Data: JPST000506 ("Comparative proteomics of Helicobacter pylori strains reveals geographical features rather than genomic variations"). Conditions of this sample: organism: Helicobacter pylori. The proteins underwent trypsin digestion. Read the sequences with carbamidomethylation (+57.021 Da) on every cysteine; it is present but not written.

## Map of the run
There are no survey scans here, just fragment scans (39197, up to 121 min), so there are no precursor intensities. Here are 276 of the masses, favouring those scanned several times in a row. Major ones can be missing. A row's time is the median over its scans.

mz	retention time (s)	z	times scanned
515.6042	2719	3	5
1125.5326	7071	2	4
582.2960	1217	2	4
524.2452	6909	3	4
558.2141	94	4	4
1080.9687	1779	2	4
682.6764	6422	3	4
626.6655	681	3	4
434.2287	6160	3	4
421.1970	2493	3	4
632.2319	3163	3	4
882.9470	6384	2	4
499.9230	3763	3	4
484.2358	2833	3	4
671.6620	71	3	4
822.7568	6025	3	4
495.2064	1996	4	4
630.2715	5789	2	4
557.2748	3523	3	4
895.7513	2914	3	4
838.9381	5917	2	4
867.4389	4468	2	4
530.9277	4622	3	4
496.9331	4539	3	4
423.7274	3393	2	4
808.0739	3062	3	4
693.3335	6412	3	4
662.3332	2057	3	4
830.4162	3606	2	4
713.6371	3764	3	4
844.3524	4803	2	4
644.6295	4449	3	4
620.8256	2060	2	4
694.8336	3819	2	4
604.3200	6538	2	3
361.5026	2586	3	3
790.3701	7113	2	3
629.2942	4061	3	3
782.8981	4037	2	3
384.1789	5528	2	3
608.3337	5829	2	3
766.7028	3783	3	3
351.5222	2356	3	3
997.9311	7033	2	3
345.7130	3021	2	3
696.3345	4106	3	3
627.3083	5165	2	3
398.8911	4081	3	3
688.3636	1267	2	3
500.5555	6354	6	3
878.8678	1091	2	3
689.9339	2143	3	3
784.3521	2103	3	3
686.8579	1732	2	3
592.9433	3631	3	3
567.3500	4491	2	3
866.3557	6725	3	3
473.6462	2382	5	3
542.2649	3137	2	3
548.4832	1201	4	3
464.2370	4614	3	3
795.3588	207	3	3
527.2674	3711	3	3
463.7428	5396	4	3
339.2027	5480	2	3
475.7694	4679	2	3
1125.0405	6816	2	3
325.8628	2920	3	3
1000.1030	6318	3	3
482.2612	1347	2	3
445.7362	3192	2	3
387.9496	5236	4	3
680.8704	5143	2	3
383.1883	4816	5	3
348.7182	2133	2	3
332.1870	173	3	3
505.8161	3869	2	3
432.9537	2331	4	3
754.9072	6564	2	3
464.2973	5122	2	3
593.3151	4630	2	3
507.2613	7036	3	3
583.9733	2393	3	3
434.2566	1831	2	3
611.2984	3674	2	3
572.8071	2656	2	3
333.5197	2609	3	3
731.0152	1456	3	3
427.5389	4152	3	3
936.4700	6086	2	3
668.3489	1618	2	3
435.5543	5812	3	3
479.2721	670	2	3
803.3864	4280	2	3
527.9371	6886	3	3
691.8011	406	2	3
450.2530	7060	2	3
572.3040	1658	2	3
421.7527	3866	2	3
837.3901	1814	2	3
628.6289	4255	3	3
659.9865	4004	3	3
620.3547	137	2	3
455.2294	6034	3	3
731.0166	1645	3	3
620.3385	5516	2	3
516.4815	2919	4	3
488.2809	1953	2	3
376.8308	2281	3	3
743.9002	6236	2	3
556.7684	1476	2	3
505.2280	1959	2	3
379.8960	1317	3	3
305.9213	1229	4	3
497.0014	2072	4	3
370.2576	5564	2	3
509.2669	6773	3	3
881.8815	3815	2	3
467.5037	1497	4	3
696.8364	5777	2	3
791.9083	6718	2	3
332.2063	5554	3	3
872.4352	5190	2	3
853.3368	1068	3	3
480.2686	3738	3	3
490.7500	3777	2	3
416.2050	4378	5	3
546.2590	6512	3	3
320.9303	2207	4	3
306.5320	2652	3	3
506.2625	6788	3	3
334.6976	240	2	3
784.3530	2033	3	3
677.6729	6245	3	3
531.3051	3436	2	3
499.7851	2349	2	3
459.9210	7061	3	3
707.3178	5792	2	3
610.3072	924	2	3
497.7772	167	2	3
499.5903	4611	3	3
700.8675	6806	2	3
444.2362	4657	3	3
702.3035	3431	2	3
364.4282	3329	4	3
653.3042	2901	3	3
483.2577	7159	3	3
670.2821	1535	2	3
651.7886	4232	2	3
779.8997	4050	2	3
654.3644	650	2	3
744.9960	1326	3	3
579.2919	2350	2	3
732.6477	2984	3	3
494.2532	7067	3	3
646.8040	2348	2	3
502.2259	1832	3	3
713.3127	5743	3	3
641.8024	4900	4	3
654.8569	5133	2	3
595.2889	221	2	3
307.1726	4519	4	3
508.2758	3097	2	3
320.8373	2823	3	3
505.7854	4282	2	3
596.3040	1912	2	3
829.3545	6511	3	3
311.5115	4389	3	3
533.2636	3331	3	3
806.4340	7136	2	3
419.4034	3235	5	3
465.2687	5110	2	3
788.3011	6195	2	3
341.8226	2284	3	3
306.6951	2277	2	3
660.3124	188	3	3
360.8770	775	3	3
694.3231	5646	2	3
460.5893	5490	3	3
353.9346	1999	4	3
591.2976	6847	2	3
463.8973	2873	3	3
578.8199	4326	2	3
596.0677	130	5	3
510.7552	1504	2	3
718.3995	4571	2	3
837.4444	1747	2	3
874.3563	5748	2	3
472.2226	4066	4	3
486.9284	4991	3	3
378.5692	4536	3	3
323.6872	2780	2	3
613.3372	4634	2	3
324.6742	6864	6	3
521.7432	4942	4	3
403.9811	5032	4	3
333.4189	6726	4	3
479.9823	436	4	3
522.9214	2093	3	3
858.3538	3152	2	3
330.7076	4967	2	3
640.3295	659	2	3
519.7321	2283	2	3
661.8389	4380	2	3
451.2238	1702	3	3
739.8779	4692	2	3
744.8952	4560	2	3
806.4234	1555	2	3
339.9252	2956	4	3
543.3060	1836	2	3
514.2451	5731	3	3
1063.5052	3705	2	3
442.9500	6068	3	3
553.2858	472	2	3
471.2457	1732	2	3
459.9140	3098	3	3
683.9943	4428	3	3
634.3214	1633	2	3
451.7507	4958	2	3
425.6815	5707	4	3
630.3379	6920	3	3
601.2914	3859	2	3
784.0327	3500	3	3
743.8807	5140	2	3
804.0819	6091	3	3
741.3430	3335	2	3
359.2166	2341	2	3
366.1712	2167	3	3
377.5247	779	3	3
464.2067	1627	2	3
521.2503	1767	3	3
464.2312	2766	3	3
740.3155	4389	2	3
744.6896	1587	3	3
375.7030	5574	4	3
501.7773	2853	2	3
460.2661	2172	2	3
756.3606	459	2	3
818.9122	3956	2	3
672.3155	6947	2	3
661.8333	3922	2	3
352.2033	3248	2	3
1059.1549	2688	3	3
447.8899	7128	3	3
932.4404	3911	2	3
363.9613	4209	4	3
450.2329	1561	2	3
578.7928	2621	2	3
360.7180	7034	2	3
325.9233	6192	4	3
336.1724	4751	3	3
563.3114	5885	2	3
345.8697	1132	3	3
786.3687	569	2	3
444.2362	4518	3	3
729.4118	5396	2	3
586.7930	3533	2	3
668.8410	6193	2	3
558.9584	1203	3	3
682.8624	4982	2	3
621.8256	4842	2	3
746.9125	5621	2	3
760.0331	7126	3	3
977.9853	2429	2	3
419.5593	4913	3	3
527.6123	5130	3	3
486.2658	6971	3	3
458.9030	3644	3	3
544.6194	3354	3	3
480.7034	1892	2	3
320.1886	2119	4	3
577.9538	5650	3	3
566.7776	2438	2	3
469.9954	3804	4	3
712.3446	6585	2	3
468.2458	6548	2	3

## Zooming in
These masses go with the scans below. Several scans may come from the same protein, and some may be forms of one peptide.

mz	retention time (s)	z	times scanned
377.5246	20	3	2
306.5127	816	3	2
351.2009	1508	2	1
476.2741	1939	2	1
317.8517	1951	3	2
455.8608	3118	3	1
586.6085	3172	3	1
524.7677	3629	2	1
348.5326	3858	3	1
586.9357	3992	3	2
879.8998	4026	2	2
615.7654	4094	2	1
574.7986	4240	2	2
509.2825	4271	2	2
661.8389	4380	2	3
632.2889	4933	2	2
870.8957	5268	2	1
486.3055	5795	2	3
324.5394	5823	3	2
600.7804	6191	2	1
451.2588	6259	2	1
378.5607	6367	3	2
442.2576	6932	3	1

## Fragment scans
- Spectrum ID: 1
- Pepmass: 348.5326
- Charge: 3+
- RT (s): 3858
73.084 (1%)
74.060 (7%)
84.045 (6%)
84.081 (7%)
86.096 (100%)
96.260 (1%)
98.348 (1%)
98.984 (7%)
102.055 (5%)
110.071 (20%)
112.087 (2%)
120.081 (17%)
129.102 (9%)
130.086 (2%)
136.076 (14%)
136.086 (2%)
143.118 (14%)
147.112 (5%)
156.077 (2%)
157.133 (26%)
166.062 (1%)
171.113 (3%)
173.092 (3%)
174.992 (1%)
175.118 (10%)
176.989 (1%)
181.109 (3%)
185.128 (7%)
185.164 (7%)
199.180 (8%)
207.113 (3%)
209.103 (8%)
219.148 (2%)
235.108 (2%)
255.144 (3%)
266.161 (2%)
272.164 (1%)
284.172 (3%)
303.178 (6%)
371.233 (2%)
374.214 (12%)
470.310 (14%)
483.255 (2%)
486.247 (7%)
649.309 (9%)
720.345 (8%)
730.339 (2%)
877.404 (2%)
Fragment assignments: 175.12: y1 +R; 303.18: y2 +Q; 374.21: y3 +A; 173.09: b2 +TA; 272.16: b3 +V; 371.23: b4 +V; 74.06: a1; 84.05: Imm-E-18; 86.10: Imm-L/I; 102.06: Imm-E; 112.09: Imm-R-17
Shortlist: {"TAVVEGLAQR": "almost certain"}
Protein: Chaperone protein ClpB (clpB, P71404)

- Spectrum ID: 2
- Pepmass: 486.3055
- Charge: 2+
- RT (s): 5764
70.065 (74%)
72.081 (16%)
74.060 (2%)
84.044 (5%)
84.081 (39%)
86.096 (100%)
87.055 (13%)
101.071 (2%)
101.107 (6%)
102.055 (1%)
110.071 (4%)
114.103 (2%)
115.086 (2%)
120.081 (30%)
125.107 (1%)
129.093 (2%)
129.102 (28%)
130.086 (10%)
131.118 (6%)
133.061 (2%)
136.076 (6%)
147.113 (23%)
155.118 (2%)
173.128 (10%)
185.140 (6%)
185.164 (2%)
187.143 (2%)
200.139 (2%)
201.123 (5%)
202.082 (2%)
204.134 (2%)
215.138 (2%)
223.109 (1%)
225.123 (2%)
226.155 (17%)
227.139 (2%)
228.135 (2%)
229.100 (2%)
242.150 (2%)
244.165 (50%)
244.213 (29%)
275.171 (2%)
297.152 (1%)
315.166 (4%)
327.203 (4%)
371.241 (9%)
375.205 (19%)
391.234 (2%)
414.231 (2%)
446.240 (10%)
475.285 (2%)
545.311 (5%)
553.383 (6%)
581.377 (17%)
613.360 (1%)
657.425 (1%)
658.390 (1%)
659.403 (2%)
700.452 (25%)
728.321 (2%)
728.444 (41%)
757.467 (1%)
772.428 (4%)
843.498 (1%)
Fragment assignments: 147.11: y1 +K; 244.17: y2 +P; 391.23: y3 +F; 757.47: y6 +RPL; 215.14: b2 +TL; 371.24: b3 +R; 581.38: b5 +PL; 728.44: b6 +F; 129.10: y1-18; 130.09: y1-17; 226.16: y2-18; 227.14: y2-17; 74.06: a1; 187.14: a2; 553.38: a5; 700.45: a6; 70.07: Imm-P; 84.08: Imm-K-17; 86.10: Imm-L/I; 101.11: Imm-K; 120.08: Imm-F
Shortlist: {"TLRPLFPK": "almost certain"}
Protein: Polyribonucleotide nucleotidyltransferase (pnp, O25812)

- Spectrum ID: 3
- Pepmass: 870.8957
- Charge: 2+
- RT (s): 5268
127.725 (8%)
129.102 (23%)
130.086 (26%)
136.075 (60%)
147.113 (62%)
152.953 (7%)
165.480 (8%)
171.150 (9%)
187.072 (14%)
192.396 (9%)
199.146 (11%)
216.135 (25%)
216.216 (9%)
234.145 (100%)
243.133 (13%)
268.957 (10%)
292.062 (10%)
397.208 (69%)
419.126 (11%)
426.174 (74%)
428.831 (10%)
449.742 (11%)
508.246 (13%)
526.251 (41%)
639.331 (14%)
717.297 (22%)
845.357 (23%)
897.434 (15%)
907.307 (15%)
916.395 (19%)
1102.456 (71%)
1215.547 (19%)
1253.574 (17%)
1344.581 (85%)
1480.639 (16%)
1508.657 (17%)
Fragment assignments: 147.11: y1 +K; 234.15: y2 +S; 397.21: y3 +Y; 526.25: y4 +E; 639.33: y5 +I; 426.17: b4; 717.30: b6 +YQ; 845.36: b7 +Q; 916.40: b8 +A; 1102.46: b10 +GE; 1215.55: b11 +I; 1344.58: b12 +E; 129.10: y1-18; 130.09: y1-17; 216.14: y2-18; 508.25: y4-18; 187.07: internal GE; 243.13: internal EI; 136.08: Imm-Y
Shortlist: {"RN(-17.03)GDYQQAGEIEYSK": "more likely than not"}
Protein: Chaperone protein ClpB (clpB, P71404), if the peptide is right

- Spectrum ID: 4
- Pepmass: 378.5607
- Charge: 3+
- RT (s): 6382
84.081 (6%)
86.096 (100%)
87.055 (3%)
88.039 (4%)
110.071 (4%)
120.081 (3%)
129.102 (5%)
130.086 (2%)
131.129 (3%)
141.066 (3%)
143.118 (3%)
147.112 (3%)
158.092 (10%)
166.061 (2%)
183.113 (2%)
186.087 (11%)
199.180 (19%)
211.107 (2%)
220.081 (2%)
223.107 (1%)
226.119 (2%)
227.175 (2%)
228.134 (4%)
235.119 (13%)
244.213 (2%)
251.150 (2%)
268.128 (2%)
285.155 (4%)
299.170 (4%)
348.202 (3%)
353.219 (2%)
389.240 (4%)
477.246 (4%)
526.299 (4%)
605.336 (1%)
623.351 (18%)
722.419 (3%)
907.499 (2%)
Fragment assignments: 147.11: y1 +K; 389.24: y3 +LE; 526.30: y4 +H; 623.35: y5 +P; 722.42: y6 +V; 907.50: y8 +NA; 227.18: b2 +LL; 129.10: y1-18; 130.09: y1-17; 605.34: y5-18; 199.18: a2; 158.09: internal NA-28; 186.09: internal NA; 228.13: internal LN; 235.12: internal PH; 251.15: internal HL; 285.16: internal NAV; 299.17: internal LNA; 348.20: internal PHL; 477.25: internal PHLE; 84.08: Imm-K-17; 86.10: Imm-L/I; 87.06: Imm-N; 110.07: Imm-H
Shortlist: {"LLNAVPHLEK": "almost certain"}
Protein: Dipeptide transport system ATP-binding protein (dppF, A0A238GU56)

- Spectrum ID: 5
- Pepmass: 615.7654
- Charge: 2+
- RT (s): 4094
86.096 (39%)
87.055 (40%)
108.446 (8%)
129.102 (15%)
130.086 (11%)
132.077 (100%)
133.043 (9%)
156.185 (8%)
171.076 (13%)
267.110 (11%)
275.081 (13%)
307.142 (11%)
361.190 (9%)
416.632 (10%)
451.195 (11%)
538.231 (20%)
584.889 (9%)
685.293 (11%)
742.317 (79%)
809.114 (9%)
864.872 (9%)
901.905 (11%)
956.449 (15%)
Fragment assignments: -
Shortlist: no reliable match

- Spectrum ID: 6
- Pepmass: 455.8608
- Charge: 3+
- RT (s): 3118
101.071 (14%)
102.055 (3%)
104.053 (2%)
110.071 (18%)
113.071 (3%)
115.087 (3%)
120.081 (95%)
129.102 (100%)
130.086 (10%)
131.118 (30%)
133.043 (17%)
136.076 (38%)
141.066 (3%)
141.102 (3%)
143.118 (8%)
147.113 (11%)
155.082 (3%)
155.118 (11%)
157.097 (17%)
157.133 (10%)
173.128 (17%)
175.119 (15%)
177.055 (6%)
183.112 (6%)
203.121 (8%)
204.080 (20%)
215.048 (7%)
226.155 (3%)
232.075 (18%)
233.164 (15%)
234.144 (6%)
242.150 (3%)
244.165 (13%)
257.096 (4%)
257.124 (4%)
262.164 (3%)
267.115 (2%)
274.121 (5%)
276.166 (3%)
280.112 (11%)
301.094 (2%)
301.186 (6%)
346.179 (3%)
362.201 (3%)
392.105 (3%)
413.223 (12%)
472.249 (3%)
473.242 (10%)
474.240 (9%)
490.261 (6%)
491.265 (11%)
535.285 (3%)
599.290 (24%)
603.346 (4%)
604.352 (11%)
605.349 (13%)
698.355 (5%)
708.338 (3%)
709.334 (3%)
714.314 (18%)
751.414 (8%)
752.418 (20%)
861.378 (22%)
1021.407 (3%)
Fragment assignments: 175.12: y1 +R; 276.17: y2 +T; 413.22: y3 +H; 599.29: y5 +GE; 714.31: y6 +D; 861.38: y7 +F; 1021.41: y8 +C; 274.12: b2 +LC; 392.11: internal CAC; 102.06: Imm-E; 110.07: Imm-H; 120.08: Imm-F; 133.04: Imm-C(cam)
Shortlist: {"LCACFDGEHTR": "almost certain"}
Protein: Nucleotidyl transferase AbiEii/AbiGii toxin family protein (A0A3G1LWR5)

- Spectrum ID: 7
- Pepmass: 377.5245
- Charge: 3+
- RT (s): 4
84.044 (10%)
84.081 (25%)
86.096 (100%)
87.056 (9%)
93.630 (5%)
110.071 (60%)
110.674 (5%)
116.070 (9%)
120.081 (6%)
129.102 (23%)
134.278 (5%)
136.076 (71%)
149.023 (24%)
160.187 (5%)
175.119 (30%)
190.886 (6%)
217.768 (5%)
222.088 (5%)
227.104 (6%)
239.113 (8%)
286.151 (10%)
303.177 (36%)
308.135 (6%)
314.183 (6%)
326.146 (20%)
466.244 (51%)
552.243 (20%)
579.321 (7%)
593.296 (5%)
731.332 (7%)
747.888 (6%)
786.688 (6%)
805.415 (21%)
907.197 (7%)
Fragment assignments: 175.12: y1 +R; 303.18: y2 +Q; 466.24: y3 +Y; 579.32: y4 +I; 805.42: y6 +PE; 326.15: b3 +STH; 552.24: b5 +PE; 286.15: y2-17; 308.14: b3-18; 227.10: internal PE; 239.11: internal TH; 84.04: Imm-E-18; 86.10: Imm-L/I; 110.07: Imm-H; 136.08: Imm-Y
Shortlist: {"STHPEIYQR": "almost certain"}
Protein: Lipid A biosynthesis lauroyl acyltransferase (HGK51_01440, A0ABD7CBL6)

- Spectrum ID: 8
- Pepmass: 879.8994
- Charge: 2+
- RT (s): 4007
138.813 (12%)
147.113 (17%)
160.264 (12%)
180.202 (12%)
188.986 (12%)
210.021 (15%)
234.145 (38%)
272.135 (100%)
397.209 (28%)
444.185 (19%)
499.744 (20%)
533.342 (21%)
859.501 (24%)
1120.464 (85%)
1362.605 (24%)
Fragment assignments: 147.11: y1 +K; 234.15: y2 +S; 397.21: y3 +Y; 272.14: b2 +RN(+0.98); 444.19: b4 +GD; 1120.46: b10
Shortlist: {"RN(+0.98)GDYQQAGEIEYSK": "highly likely"}
Protein: Chaperone protein ClpB (clpB, P71404)

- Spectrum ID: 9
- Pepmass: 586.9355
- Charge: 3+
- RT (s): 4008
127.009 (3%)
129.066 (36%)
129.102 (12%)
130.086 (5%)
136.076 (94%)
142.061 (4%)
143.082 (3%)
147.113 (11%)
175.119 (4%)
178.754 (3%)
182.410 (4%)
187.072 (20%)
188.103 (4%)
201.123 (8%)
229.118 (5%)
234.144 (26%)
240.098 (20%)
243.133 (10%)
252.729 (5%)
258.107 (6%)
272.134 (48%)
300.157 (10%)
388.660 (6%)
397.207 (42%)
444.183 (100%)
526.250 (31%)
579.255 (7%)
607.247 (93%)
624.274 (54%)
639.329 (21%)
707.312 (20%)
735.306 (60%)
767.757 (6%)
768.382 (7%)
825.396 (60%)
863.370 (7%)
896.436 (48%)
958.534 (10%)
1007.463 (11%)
Same neutral mass as scan 8, at another charge and at about the same time. The peaks in common include that scan's b2, b4, y1, y2 and y3.
Fragment assignments: 147.11: y1 +K; 234.14: y2 +S; 397.21: y3 +Y; 526.25: y4 +E; 639.33: y5 +I; 768.38: y6 +E; 825.40: y7 +G; 896.44: y8 +A; 272.13: b2 +RN(+0.98); 444.18: b4 +GD; 607.25: b5 +Y; 735.31: b6 +Q; 863.37: b7 +Q; 129.10: y1-18; 130.09: y1-17; 1007.46: y9-17; 707.31: y12-17^2+; 579.26: a5; 129.07: internal AG; 187.07: internal GE; 240.10: internal AGE-18; 243.13: internal EI; 258.11: internal AGE; 300.16: internal GEI; 136.08: Imm-Y
Shortlist: {"RN(+0.98)GDYQQAGEIEYSK": "almost certain"}
Protein: Chaperone protein ClpB (clpB, P71404)

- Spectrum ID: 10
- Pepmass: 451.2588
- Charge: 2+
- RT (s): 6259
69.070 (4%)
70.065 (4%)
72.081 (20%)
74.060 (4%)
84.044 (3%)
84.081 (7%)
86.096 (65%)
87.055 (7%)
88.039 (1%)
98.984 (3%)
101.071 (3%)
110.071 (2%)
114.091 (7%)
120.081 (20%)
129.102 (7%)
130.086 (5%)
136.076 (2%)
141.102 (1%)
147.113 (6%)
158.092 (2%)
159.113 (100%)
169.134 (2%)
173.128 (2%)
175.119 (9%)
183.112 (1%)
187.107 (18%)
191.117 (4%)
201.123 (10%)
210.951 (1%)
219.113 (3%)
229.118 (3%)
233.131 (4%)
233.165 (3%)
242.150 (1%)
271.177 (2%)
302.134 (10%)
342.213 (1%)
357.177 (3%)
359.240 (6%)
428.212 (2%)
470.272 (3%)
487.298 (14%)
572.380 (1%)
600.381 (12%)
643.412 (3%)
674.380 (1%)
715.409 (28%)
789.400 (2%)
Fragment assignments: 175.12: y1 +R; 359.24: y3 +AL; 487.30: y4 +Q; 600.38: y5 +I; 715.41: y6 +D; 187.11: b2 +SV; 302.13: b3 +D; 158.09: y1-17; 271.18: y2-17; 342.21: y3-17; 470.27: y4-17; 159.11: a2; 201.12: internal DI-28; 229.12: internal DI; 242.15: internal IQ; 357.18: internal DIQ; 428.21: internal DIQA; 72.08: Imm-V; 84.04: Imm-Q-17; 86.10: Imm-L/I; 88.04: Imm-D; 101.07: Imm-Q
Shortlist: {"SVDIQALR": "almost certain"}
Protein: a variant or close relative of Chaperone protein ClpB (clpB, P71404)

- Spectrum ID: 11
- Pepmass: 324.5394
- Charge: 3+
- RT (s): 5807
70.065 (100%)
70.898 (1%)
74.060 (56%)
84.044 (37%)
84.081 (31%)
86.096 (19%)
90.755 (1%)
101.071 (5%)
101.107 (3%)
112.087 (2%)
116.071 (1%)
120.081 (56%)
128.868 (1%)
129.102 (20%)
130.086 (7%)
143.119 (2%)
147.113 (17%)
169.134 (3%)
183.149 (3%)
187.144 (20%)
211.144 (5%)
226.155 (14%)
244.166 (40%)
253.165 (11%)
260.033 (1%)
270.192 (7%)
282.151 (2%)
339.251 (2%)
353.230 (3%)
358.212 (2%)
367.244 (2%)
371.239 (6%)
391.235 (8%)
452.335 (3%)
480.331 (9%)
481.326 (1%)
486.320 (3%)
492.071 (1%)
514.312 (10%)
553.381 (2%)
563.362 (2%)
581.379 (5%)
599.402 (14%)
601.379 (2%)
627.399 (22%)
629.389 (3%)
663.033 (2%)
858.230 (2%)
Same neutral mass as scan 2, at another charge. Shared peaks include that scan's b3, b5, y1, y2 and y3.
Fragment assignments: 147.11: y1 +K; 74.06: y1^2+; 244.17: y2 +P; 391.24: y3 +F; 371.24: b3 +TLR; 581.38: b5 +PL; 129.10: y1-18; 130.09: y1-17; 226.16: y2-18; 353.23: b3-18; 563.36: b5-18; 187.14: a2; 553.38: a5; 183.15: internal PL-28; 211.14: internal PL; 270.19: internal LR; 358.21: internal PLF; 367.24: internal LRP; 480.33: internal LRPL; 514.31: internal RPLF; 70.07: Imm-P; 84.08: Imm-K-17; 86.10: Imm-L/I; 101.11: Imm-K; 112.09: Imm-R-17; 120.08: Imm-F
Shortlist: {"TLRPLFPK": "highly likely"}
Protein: Polyribonucleotide nucleotidyltransferase (pnp, O25812)

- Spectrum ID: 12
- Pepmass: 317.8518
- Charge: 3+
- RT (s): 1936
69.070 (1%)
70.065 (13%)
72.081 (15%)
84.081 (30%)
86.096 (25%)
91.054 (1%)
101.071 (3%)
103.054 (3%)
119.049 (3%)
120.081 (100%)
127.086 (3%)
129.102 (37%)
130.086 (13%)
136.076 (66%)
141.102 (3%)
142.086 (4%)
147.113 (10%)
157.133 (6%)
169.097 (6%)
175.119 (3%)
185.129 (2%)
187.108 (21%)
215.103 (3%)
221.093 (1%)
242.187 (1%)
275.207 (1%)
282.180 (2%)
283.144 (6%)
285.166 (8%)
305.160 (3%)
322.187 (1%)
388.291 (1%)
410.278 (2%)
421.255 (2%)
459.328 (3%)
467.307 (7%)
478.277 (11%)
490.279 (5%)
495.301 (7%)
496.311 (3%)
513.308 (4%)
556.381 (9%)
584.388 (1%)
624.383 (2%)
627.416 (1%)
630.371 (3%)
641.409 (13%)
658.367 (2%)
Fragment assignments: 147.11: y1 +K; 584.39: y5; 641.41: y6 +G; 129.10: y1-18; 130.09: y1-17; 242.19: y2-18; 624.38: y6-17; 283.14: a2; 221.09: internal YG; 285.17: internal GAR; 70.07: Imm-P; 84.08: Imm-K-17; 86.10: Imm-L/I; 120.08: Imm-F; 136.08: Imm-Y
Shortlist: {"FYGARPLK": "highly likely"}
Protein: Chaperone protein ClpB (clpB, P71404)

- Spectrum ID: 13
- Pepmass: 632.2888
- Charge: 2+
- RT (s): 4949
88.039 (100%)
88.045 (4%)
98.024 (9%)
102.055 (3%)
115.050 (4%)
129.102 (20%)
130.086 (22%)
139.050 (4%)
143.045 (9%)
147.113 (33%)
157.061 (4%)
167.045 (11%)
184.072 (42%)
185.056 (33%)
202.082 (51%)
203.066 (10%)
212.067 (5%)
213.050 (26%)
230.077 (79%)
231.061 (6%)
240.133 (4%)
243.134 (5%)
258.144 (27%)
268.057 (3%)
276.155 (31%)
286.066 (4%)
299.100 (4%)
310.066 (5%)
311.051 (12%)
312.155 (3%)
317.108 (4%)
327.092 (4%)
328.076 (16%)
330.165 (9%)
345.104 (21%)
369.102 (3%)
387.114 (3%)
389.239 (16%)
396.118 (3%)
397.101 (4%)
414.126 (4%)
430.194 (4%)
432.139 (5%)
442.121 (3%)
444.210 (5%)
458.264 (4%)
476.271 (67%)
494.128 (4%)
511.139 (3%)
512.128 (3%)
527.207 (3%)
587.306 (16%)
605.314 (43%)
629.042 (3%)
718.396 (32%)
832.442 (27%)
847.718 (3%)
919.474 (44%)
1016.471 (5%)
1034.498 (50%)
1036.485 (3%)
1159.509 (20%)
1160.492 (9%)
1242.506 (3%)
Fragment assignments: 147.11: y1 +K; 276.16: y2 +E; 389.24: y3 +L; 476.27: y4 +S; 605.31: y5 +E; 718.40: y6 +L; 832.44: y7 +N; 919.47: y8 +S; 1034.50: y9 +D; 230.08: b2 +ND; 345.10: b3 +D; 432.14: b4 +S; 129.10: y1-18; 130.09: y1-17; 258.14: y2-18; 458.26: y4-18; 587.31: y5-18; 212.07: b2-18; 213.05: b2-17; 327.09: b3-18; 328.08: b3-17; 414.13: b4-18; 202.08: a2; 317.11: a3; 185.06: internal DS-18; 203.07: internal DS; 231.06: internal DD; 243.13: internal LE; 312.16: internal LES-18; 330.17: internal LES; 430.19: internal DSNL; 444.21: internal SNLE; 88.04: Imm-D; 102.06: Imm-E
Shortlist: {"NDDSNLESLEK": "almost certain"}
Protein: Chaperone protein ClpB (clpB, P71404)

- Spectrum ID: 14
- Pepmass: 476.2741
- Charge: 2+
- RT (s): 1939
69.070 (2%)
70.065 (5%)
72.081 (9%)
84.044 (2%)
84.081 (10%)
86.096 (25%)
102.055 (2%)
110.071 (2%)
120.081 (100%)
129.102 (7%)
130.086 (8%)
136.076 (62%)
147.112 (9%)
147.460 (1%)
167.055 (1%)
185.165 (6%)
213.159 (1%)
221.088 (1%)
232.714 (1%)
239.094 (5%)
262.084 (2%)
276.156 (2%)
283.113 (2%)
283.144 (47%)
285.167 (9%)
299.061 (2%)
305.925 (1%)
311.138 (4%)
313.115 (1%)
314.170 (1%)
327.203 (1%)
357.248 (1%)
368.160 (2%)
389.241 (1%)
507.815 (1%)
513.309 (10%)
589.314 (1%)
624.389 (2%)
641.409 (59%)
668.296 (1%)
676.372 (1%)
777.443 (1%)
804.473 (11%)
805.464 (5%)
Fragment assignments: 147.11: y1 +K; 357.25: y3 +PL; 641.41: y6 +GAR; 804.47: y7 +Y; 311.14: b2 +FY; 368.16: b3 +G; 129.10: y1-18; 130.09: y1-17; 283.14: a2; 285.17: internal GAR; 70.07: Imm-P; 84.08: Imm-K-17; 86.10: Imm-L/I; 120.08: Imm-F; 136.08: Imm-Y
Shortlist: {"FYGARPLK": "highly likely"}
Protein: Chaperone protein ClpB (clpB, P71404)

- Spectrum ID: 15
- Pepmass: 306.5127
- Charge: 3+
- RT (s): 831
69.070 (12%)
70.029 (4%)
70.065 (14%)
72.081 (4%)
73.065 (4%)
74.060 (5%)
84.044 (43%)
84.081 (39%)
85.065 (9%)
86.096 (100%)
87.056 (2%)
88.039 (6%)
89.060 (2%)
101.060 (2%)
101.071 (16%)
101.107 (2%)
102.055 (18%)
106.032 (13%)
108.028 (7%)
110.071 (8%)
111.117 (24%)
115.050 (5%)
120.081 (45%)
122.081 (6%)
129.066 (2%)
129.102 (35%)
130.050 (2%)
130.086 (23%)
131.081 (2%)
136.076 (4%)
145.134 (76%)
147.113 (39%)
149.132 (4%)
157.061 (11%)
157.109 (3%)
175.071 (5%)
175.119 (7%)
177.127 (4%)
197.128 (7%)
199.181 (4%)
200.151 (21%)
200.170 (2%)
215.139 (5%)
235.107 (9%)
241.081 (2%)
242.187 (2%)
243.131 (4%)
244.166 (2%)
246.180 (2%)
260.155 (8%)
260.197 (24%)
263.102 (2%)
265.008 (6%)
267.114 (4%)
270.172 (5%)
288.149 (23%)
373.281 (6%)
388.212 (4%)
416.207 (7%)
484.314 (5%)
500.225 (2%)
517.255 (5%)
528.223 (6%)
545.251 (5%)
Fragment assignments: 147.11: y1 +K; 74.06: y1^2+; 260.20: y2 +L; 373.28: y3 +I; 288.15: b2 +RM; 416.21: b3 +Q; 545.25: b4 +E; 129.10: y1-18; 130.09: y1-17; 242.19: y2-18; 484.31: y4-18; 528.22: b4-17; 260.16: a2; 388.21: a3; 517.26: a4; 84.04: Imm-E-18; 84.08: Imm-K-17; 86.10: Imm-L/I; 101.07: Imm-Q; 101.11: Imm-K; 102.06: Imm-E
Shortlist: {"RMQEILK": "almost certain"}
Protein: Chaperone protein ClpB (clpB, P71404)

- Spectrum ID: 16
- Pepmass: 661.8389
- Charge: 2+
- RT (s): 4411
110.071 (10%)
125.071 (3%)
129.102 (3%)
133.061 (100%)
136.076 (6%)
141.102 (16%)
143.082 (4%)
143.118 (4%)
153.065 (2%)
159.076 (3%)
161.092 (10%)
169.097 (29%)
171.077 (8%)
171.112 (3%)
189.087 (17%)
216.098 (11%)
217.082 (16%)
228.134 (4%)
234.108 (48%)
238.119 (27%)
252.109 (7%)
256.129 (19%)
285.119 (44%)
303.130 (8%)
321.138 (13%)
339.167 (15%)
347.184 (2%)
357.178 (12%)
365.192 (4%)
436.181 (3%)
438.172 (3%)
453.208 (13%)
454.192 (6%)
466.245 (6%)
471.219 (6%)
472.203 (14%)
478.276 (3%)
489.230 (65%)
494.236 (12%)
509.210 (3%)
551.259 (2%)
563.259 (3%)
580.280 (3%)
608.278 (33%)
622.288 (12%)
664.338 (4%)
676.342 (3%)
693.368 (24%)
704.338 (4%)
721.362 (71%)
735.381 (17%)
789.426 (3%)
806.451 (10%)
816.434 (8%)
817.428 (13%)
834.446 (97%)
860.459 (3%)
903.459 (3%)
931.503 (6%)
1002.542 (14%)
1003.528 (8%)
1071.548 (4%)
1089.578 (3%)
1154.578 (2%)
Fragment assignments: -
Shortlist: no peptide assigned

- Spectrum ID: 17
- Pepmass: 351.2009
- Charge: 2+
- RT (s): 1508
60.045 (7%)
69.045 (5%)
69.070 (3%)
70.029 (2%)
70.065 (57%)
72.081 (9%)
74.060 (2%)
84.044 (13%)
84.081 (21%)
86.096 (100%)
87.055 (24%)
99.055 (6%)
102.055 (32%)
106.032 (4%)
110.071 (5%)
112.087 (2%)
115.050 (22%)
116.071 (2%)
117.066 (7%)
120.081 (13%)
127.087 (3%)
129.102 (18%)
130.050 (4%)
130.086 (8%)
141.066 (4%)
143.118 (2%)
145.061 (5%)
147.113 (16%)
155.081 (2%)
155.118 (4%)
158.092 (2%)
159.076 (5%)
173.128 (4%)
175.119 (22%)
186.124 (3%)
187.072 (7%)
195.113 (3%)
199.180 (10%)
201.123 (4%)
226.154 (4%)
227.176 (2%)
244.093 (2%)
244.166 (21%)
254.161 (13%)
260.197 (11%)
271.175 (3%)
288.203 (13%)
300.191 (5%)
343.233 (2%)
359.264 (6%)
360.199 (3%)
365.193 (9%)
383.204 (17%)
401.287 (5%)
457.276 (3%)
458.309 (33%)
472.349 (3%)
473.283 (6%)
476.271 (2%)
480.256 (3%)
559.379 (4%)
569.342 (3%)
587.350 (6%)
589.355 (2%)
Fragment assignments: 175.12: y1 +R; 288.20: y2 +L; 401.29: y3 +L; 458.31: y4 +G; 587.35: y5 +E; 115.05: b2 +GG; 244.09: b3 +E; 158.09: y1-17; 271.18: y2-17; 569.34: y5-18; 87.06: a2; 84.04: Imm-E-18; 86.10: Imm-L/I; 102.06: Imm-E; 112.09: Imm-R-17
Shortlist: {"GGEGLLR": "almost certain"}
Protein: Polyribonucleotide nucleotidyltransferase (pnp, O25812)

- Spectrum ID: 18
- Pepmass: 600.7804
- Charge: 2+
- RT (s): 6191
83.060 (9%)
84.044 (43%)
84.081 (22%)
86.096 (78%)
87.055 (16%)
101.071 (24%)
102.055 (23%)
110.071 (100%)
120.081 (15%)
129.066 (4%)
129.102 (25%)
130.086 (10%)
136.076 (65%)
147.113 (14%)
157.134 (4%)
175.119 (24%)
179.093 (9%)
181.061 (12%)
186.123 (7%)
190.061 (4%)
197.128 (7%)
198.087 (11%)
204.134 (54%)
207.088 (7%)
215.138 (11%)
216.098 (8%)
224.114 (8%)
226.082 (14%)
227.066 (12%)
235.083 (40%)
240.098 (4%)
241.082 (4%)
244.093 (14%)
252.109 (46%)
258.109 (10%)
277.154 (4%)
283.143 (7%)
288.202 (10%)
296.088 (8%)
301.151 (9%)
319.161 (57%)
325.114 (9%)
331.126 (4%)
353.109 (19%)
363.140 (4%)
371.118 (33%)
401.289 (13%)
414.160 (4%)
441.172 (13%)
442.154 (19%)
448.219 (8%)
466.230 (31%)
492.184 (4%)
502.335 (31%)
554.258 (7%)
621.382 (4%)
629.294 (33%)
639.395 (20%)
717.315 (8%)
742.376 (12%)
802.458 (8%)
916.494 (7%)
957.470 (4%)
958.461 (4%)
Fragment assignments: 147.11: y1 +K; 204.13: y2 +G; 319.16: y3 +N(+0.98); 466.23: y4 +F; 629.29: y5 +Y; 742.38: y6 +I; 957.47: y9 +SGA; 244.09: b2 +QD; 331.13: b3 +S; 129.10: y1-18; 130.09: y1-17; 186.12: y2-18; 301.15: y3-18; 448.22: y4-18; 226.08: b2-18; 227.07: b2-17; 371.12: b4-17; 441.17: b5-18; 442.15: b5-17; 554.26: b6-18; 717.32: b7-18; 101.07: a1; 216.10: a2; 129.07: internal GA; 277.15: internal IY; 84.04: Imm-Q-17; 84.08: Imm-K-17; 86.10: Imm-L/I; 120.08: Imm-F; 136.08: Imm-Y
Shortlist: {"QDSGAIYFN(+0.98)GK": "almost certain"}
Protein: Dipeptide transport system ATP-binding protein (dppF, A0A238GU56)

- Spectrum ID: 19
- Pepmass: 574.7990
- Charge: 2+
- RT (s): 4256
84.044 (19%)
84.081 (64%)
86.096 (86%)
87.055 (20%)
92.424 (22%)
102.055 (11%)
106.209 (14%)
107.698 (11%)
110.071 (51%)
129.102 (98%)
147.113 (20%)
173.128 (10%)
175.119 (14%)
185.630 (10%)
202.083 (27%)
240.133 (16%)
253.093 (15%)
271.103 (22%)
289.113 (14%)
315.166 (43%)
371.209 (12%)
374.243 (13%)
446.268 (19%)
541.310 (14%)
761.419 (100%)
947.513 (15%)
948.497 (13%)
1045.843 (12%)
Fragment assignments: 175.12: y1 +R; 446.27: y4 +SAI; 761.42: y7 +SVE; 947.51: y9 +SV; 202.08: b2 +NS; 289.11: b3 +S; 271.10: b3-18; 87.06: a1; 84.04: Imm-E-18; 86.10: Imm-L/I; 102.06: Imm-E
Shortlist: {"NSSVSVESAIR": "almost certain"}
Protein: Type I restriction enzyme endonuclease subunit (F7218_02800, A0A7K1NZC9)

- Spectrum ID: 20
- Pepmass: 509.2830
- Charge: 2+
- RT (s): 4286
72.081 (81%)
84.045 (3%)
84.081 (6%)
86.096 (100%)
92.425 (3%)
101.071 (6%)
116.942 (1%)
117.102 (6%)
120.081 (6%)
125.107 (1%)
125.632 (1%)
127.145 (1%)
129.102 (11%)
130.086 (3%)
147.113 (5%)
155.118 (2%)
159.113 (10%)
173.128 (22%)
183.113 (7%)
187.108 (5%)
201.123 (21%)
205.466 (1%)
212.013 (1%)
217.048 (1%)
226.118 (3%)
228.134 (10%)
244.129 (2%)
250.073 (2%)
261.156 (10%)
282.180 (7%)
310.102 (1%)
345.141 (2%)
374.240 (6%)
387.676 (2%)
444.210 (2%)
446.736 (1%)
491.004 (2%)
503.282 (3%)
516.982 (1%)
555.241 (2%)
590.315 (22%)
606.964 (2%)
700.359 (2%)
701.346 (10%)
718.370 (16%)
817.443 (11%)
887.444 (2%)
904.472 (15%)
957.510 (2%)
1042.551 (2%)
Fragment assignments: 147.11: y1 +K; 261.16: y2 +N; 374.24: y3 +L; 503.28: y4 +E; 590.32: y5 +S; 718.37: y6 +Q; 817.44: y7 +V; 904.47: y8 +S; 201.12: b2 +LS; 129.10: y1-18; 130.09: y1-17; 244.13: y2-17; 700.36: y6-18; 701.35: y6-17; 887.44: y8-17; 183.11: b2-18; 282.18: b3-18; 173.13: a2; 159.11: internal SV-28; 187.11: internal SV; 228.13: internal VQ; 345.14: internal QSE; 444.21: internal VQSE; 72.08: Imm-V; 84.05: Imm-E-18; 84.08: Imm-K-17; 86.10: Imm-L/I; 101.07: Imm-Q
Shortlist: {"LSVQSELNK": "almost certain"}
Protein: Chaperone protein ClpB (clpB, P71404)

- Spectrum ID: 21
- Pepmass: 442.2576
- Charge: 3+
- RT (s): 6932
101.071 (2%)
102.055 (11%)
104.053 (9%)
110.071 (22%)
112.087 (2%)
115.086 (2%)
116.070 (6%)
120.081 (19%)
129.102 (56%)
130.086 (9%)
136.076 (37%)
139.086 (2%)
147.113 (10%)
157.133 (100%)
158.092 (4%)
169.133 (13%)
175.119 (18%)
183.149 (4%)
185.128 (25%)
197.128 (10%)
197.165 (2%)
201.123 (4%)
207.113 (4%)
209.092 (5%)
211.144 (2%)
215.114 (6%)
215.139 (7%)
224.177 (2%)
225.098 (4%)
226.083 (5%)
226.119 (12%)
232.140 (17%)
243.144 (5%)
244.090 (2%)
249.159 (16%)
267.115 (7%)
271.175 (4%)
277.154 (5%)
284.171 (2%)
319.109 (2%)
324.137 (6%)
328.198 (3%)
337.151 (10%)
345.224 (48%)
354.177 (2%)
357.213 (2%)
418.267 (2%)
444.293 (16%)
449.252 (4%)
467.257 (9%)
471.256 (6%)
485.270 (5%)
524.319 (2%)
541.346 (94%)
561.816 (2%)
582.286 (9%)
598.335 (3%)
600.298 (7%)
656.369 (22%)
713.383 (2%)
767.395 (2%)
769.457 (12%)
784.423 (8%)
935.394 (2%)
Fragment assignments: 175.12: y1 +R; 232.14: y2 +G; 345.22: y3 +I; 444.29: y4 +V; 541.35: y5 +P; 271.18: y5^2+; 656.37: y6 +D; 769.46: y7 +L; 185.13: b2 +AL; 784.42: b7; 158.09: y1-17; 215.11: y2-17; 328.20: y3-17; 524.32: y5-17; 561.82: y10-18^2+; 767.40: b7-17; 157.13: a2; 169.13: internal PV-28; 197.13: internal PV; 226.08: internal EN-18; 243.14: internal NK; 244.09: internal EN; 357.21: internal KLD; 471.26: internal NKLD; 485.27: internal LENK; 102.06: Imm-E; 112.09: Imm-R-17
Shortlist: {"ALENKLDPVIGR": "almost certain"}
Protein: Chaperone protein ClpB (clpB, P71404)

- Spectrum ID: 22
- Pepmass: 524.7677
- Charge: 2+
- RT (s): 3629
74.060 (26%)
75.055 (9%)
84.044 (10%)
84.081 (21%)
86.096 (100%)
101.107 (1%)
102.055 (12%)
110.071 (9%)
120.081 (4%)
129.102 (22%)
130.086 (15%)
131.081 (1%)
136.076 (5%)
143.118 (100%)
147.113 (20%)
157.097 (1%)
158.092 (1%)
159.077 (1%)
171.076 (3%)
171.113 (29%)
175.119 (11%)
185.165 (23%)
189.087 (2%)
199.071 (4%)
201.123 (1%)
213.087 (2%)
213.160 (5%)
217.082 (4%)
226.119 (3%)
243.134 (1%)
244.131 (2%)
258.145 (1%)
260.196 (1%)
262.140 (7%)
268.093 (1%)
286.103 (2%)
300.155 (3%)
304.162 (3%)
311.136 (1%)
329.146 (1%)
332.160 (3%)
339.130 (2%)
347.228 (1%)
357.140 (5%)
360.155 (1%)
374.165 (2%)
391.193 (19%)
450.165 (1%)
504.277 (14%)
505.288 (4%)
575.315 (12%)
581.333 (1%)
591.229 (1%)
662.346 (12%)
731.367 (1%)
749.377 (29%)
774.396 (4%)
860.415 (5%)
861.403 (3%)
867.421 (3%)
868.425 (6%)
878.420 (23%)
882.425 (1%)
Fragment assignments: 175.12: y1 +R; 304.16: y2 +E; 391.19: y3 +S; 504.28: y4 +L; 575.32: y5 +A; 662.35: y6 +S; 749.38: y7 +S; 878.42: y8 +E; 171.11: b2 +GI; 300.16: b3 +E; 158.09: y1-17; 374.17: y3-17; 731.37: y7-18; 860.42: y8-18; 143.12: a2; 131.08: internal SA-28; 159.08: internal SA; 189.09: internal ES-28; 199.07: internal ES-18; 201.12: internal LS; 217.08: internal ES; 243.13: internal IE; 84.04: Imm-E-18; 86.10: Imm-L/I; 102.06: Imm-E
Shortlist: {"GIESSALSER": "almost certain"}
Protein: Polyribonucleotide nucleotidyltransferase (pnp, O25812)

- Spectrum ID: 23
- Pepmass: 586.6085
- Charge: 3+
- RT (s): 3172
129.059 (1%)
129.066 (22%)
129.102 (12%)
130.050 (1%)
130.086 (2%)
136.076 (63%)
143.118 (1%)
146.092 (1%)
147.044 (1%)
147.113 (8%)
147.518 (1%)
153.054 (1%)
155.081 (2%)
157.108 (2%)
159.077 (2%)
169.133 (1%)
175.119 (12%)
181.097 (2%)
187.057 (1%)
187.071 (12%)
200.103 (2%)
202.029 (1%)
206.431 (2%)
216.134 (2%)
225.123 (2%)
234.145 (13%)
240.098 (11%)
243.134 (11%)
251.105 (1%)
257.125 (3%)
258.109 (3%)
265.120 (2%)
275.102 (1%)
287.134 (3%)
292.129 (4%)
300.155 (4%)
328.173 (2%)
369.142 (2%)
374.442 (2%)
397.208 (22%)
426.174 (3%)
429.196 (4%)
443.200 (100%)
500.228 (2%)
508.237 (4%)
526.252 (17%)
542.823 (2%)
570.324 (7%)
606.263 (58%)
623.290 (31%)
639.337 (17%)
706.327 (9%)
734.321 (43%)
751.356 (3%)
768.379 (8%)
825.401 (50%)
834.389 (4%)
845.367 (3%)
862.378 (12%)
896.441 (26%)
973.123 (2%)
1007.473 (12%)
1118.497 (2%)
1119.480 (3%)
Relative to scan 8, the neutral mass is about 0.98 Da lighter. Shared peaks include that scan's y1, y2 and y3. Moved by the same mass: that scan's b4 to 443.20, b10 to 1119.48.
Fragment assignments: 147.11: y1 +K; 234.15: y2 +S; 397.21: y3 +Y; 526.25: y4 +E; 639.34: y5 +I; 768.38: y6 +E; 825.40: y7 +G; 896.44: y8 +A; 328.17: b3 +RNG; 443.20: b4 +D; 606.26: b5 +Y; 734.32: b6 +Q; 862.38: b7 +Q; 1119.48: b10 +AGE; 129.10: y1-18; 130.09: y1-17; 216.13: y2-18; 508.24: y4-18; 751.36: y6-17; 1007.47: y9-17; 426.17: b4-17; 706.33: a6; 834.39: a7; 129.07: internal AG; 159.08: internal GE-28; 187.07: internal GE; 200.10: internal QA; 225.12: internal EI-18; 240.10: internal AGE-18; 243.13: internal EI; 251.11: internal YS; 257.13: internal QQ; 258.11: internal AGE; 292.13: internal YQ; 300.16: internal GEI; 429.20: internal GEIE; 136.08: Imm-Y
Shortlist: {"RNGDYQQAGEIEYSK": "almost certain"}
Protein: Chaperone protein ClpB (clpB, P71404)

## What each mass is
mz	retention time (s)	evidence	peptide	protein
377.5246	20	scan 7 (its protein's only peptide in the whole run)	STHPEIYQR	Lipid A biosynthesis lauroyl acyltransferase (A0ABD7CBL6) (rests on one peptide)
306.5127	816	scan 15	RMQEILK	clpB
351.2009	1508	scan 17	GGEGLLR	pnp
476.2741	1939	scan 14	FYGARPLK	clpB
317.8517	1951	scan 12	FYGARPLK	clpB
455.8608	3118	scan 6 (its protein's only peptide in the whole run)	LCACFDGEHTR	Nucleotidyl transferase AbiEii/AbiGii toxin family protein (A0A3G1LWR5) (rests on one peptide)
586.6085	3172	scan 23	RNGDYQQAGEIEYSK	clpB
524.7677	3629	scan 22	GIESSALSER	pnp
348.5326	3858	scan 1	TAVVEGLAQR	clpB
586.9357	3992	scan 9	RN(+0.98)GDYQQAGEIEYSK	clpB
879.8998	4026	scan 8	RN(+0.98)GDYQQAGEIEYSK	clpB
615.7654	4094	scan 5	no label	-
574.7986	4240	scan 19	NSSVSVESAIR	Type I restriction enzyme endonuclease subunit (A0A7K1NZC9)
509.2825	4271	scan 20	LSVQSELNK	clpB
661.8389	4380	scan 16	no label	-
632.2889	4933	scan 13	NDDSNLESLEK	clpB
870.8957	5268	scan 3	RN(-17.03)GDYQQAGEIEYSK (uncertain)	clpB, if the peptide is right
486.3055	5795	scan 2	TLRPLFPK	pnp
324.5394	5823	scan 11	TLRPLFPK	pnp
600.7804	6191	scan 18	QDSGAIYFN(+0.98)GK	dppF
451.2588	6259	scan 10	SVDIQALR	a variant or close relative of clpB
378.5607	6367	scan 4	LLNAVPHLEK	dppF
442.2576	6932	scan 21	ALENKLDPVIGR	clpB

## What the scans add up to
- Scans 1, 8, 9, 10, 12, 13, 14, 15, 20, 21 and 23: 8 peptides of Chaperone protein ClpB (clpB, P71404) or of its close relatives. Scan 3 may belong here too.
- Scans 2, 11, 17 and 22: 3 peptides of Polyribonucleotide nucleotidyltransferase (pnp, O25812). These scans cover residues 94-101, 260-269 and 648-654 of its 688 residues.
- Scans 4 and 18: 2 peptides of Dipeptide transport system ATP-binding protein (dppF, A0A238GU56). These scans cover residues 65-75 and 252-261 of its 268 residues.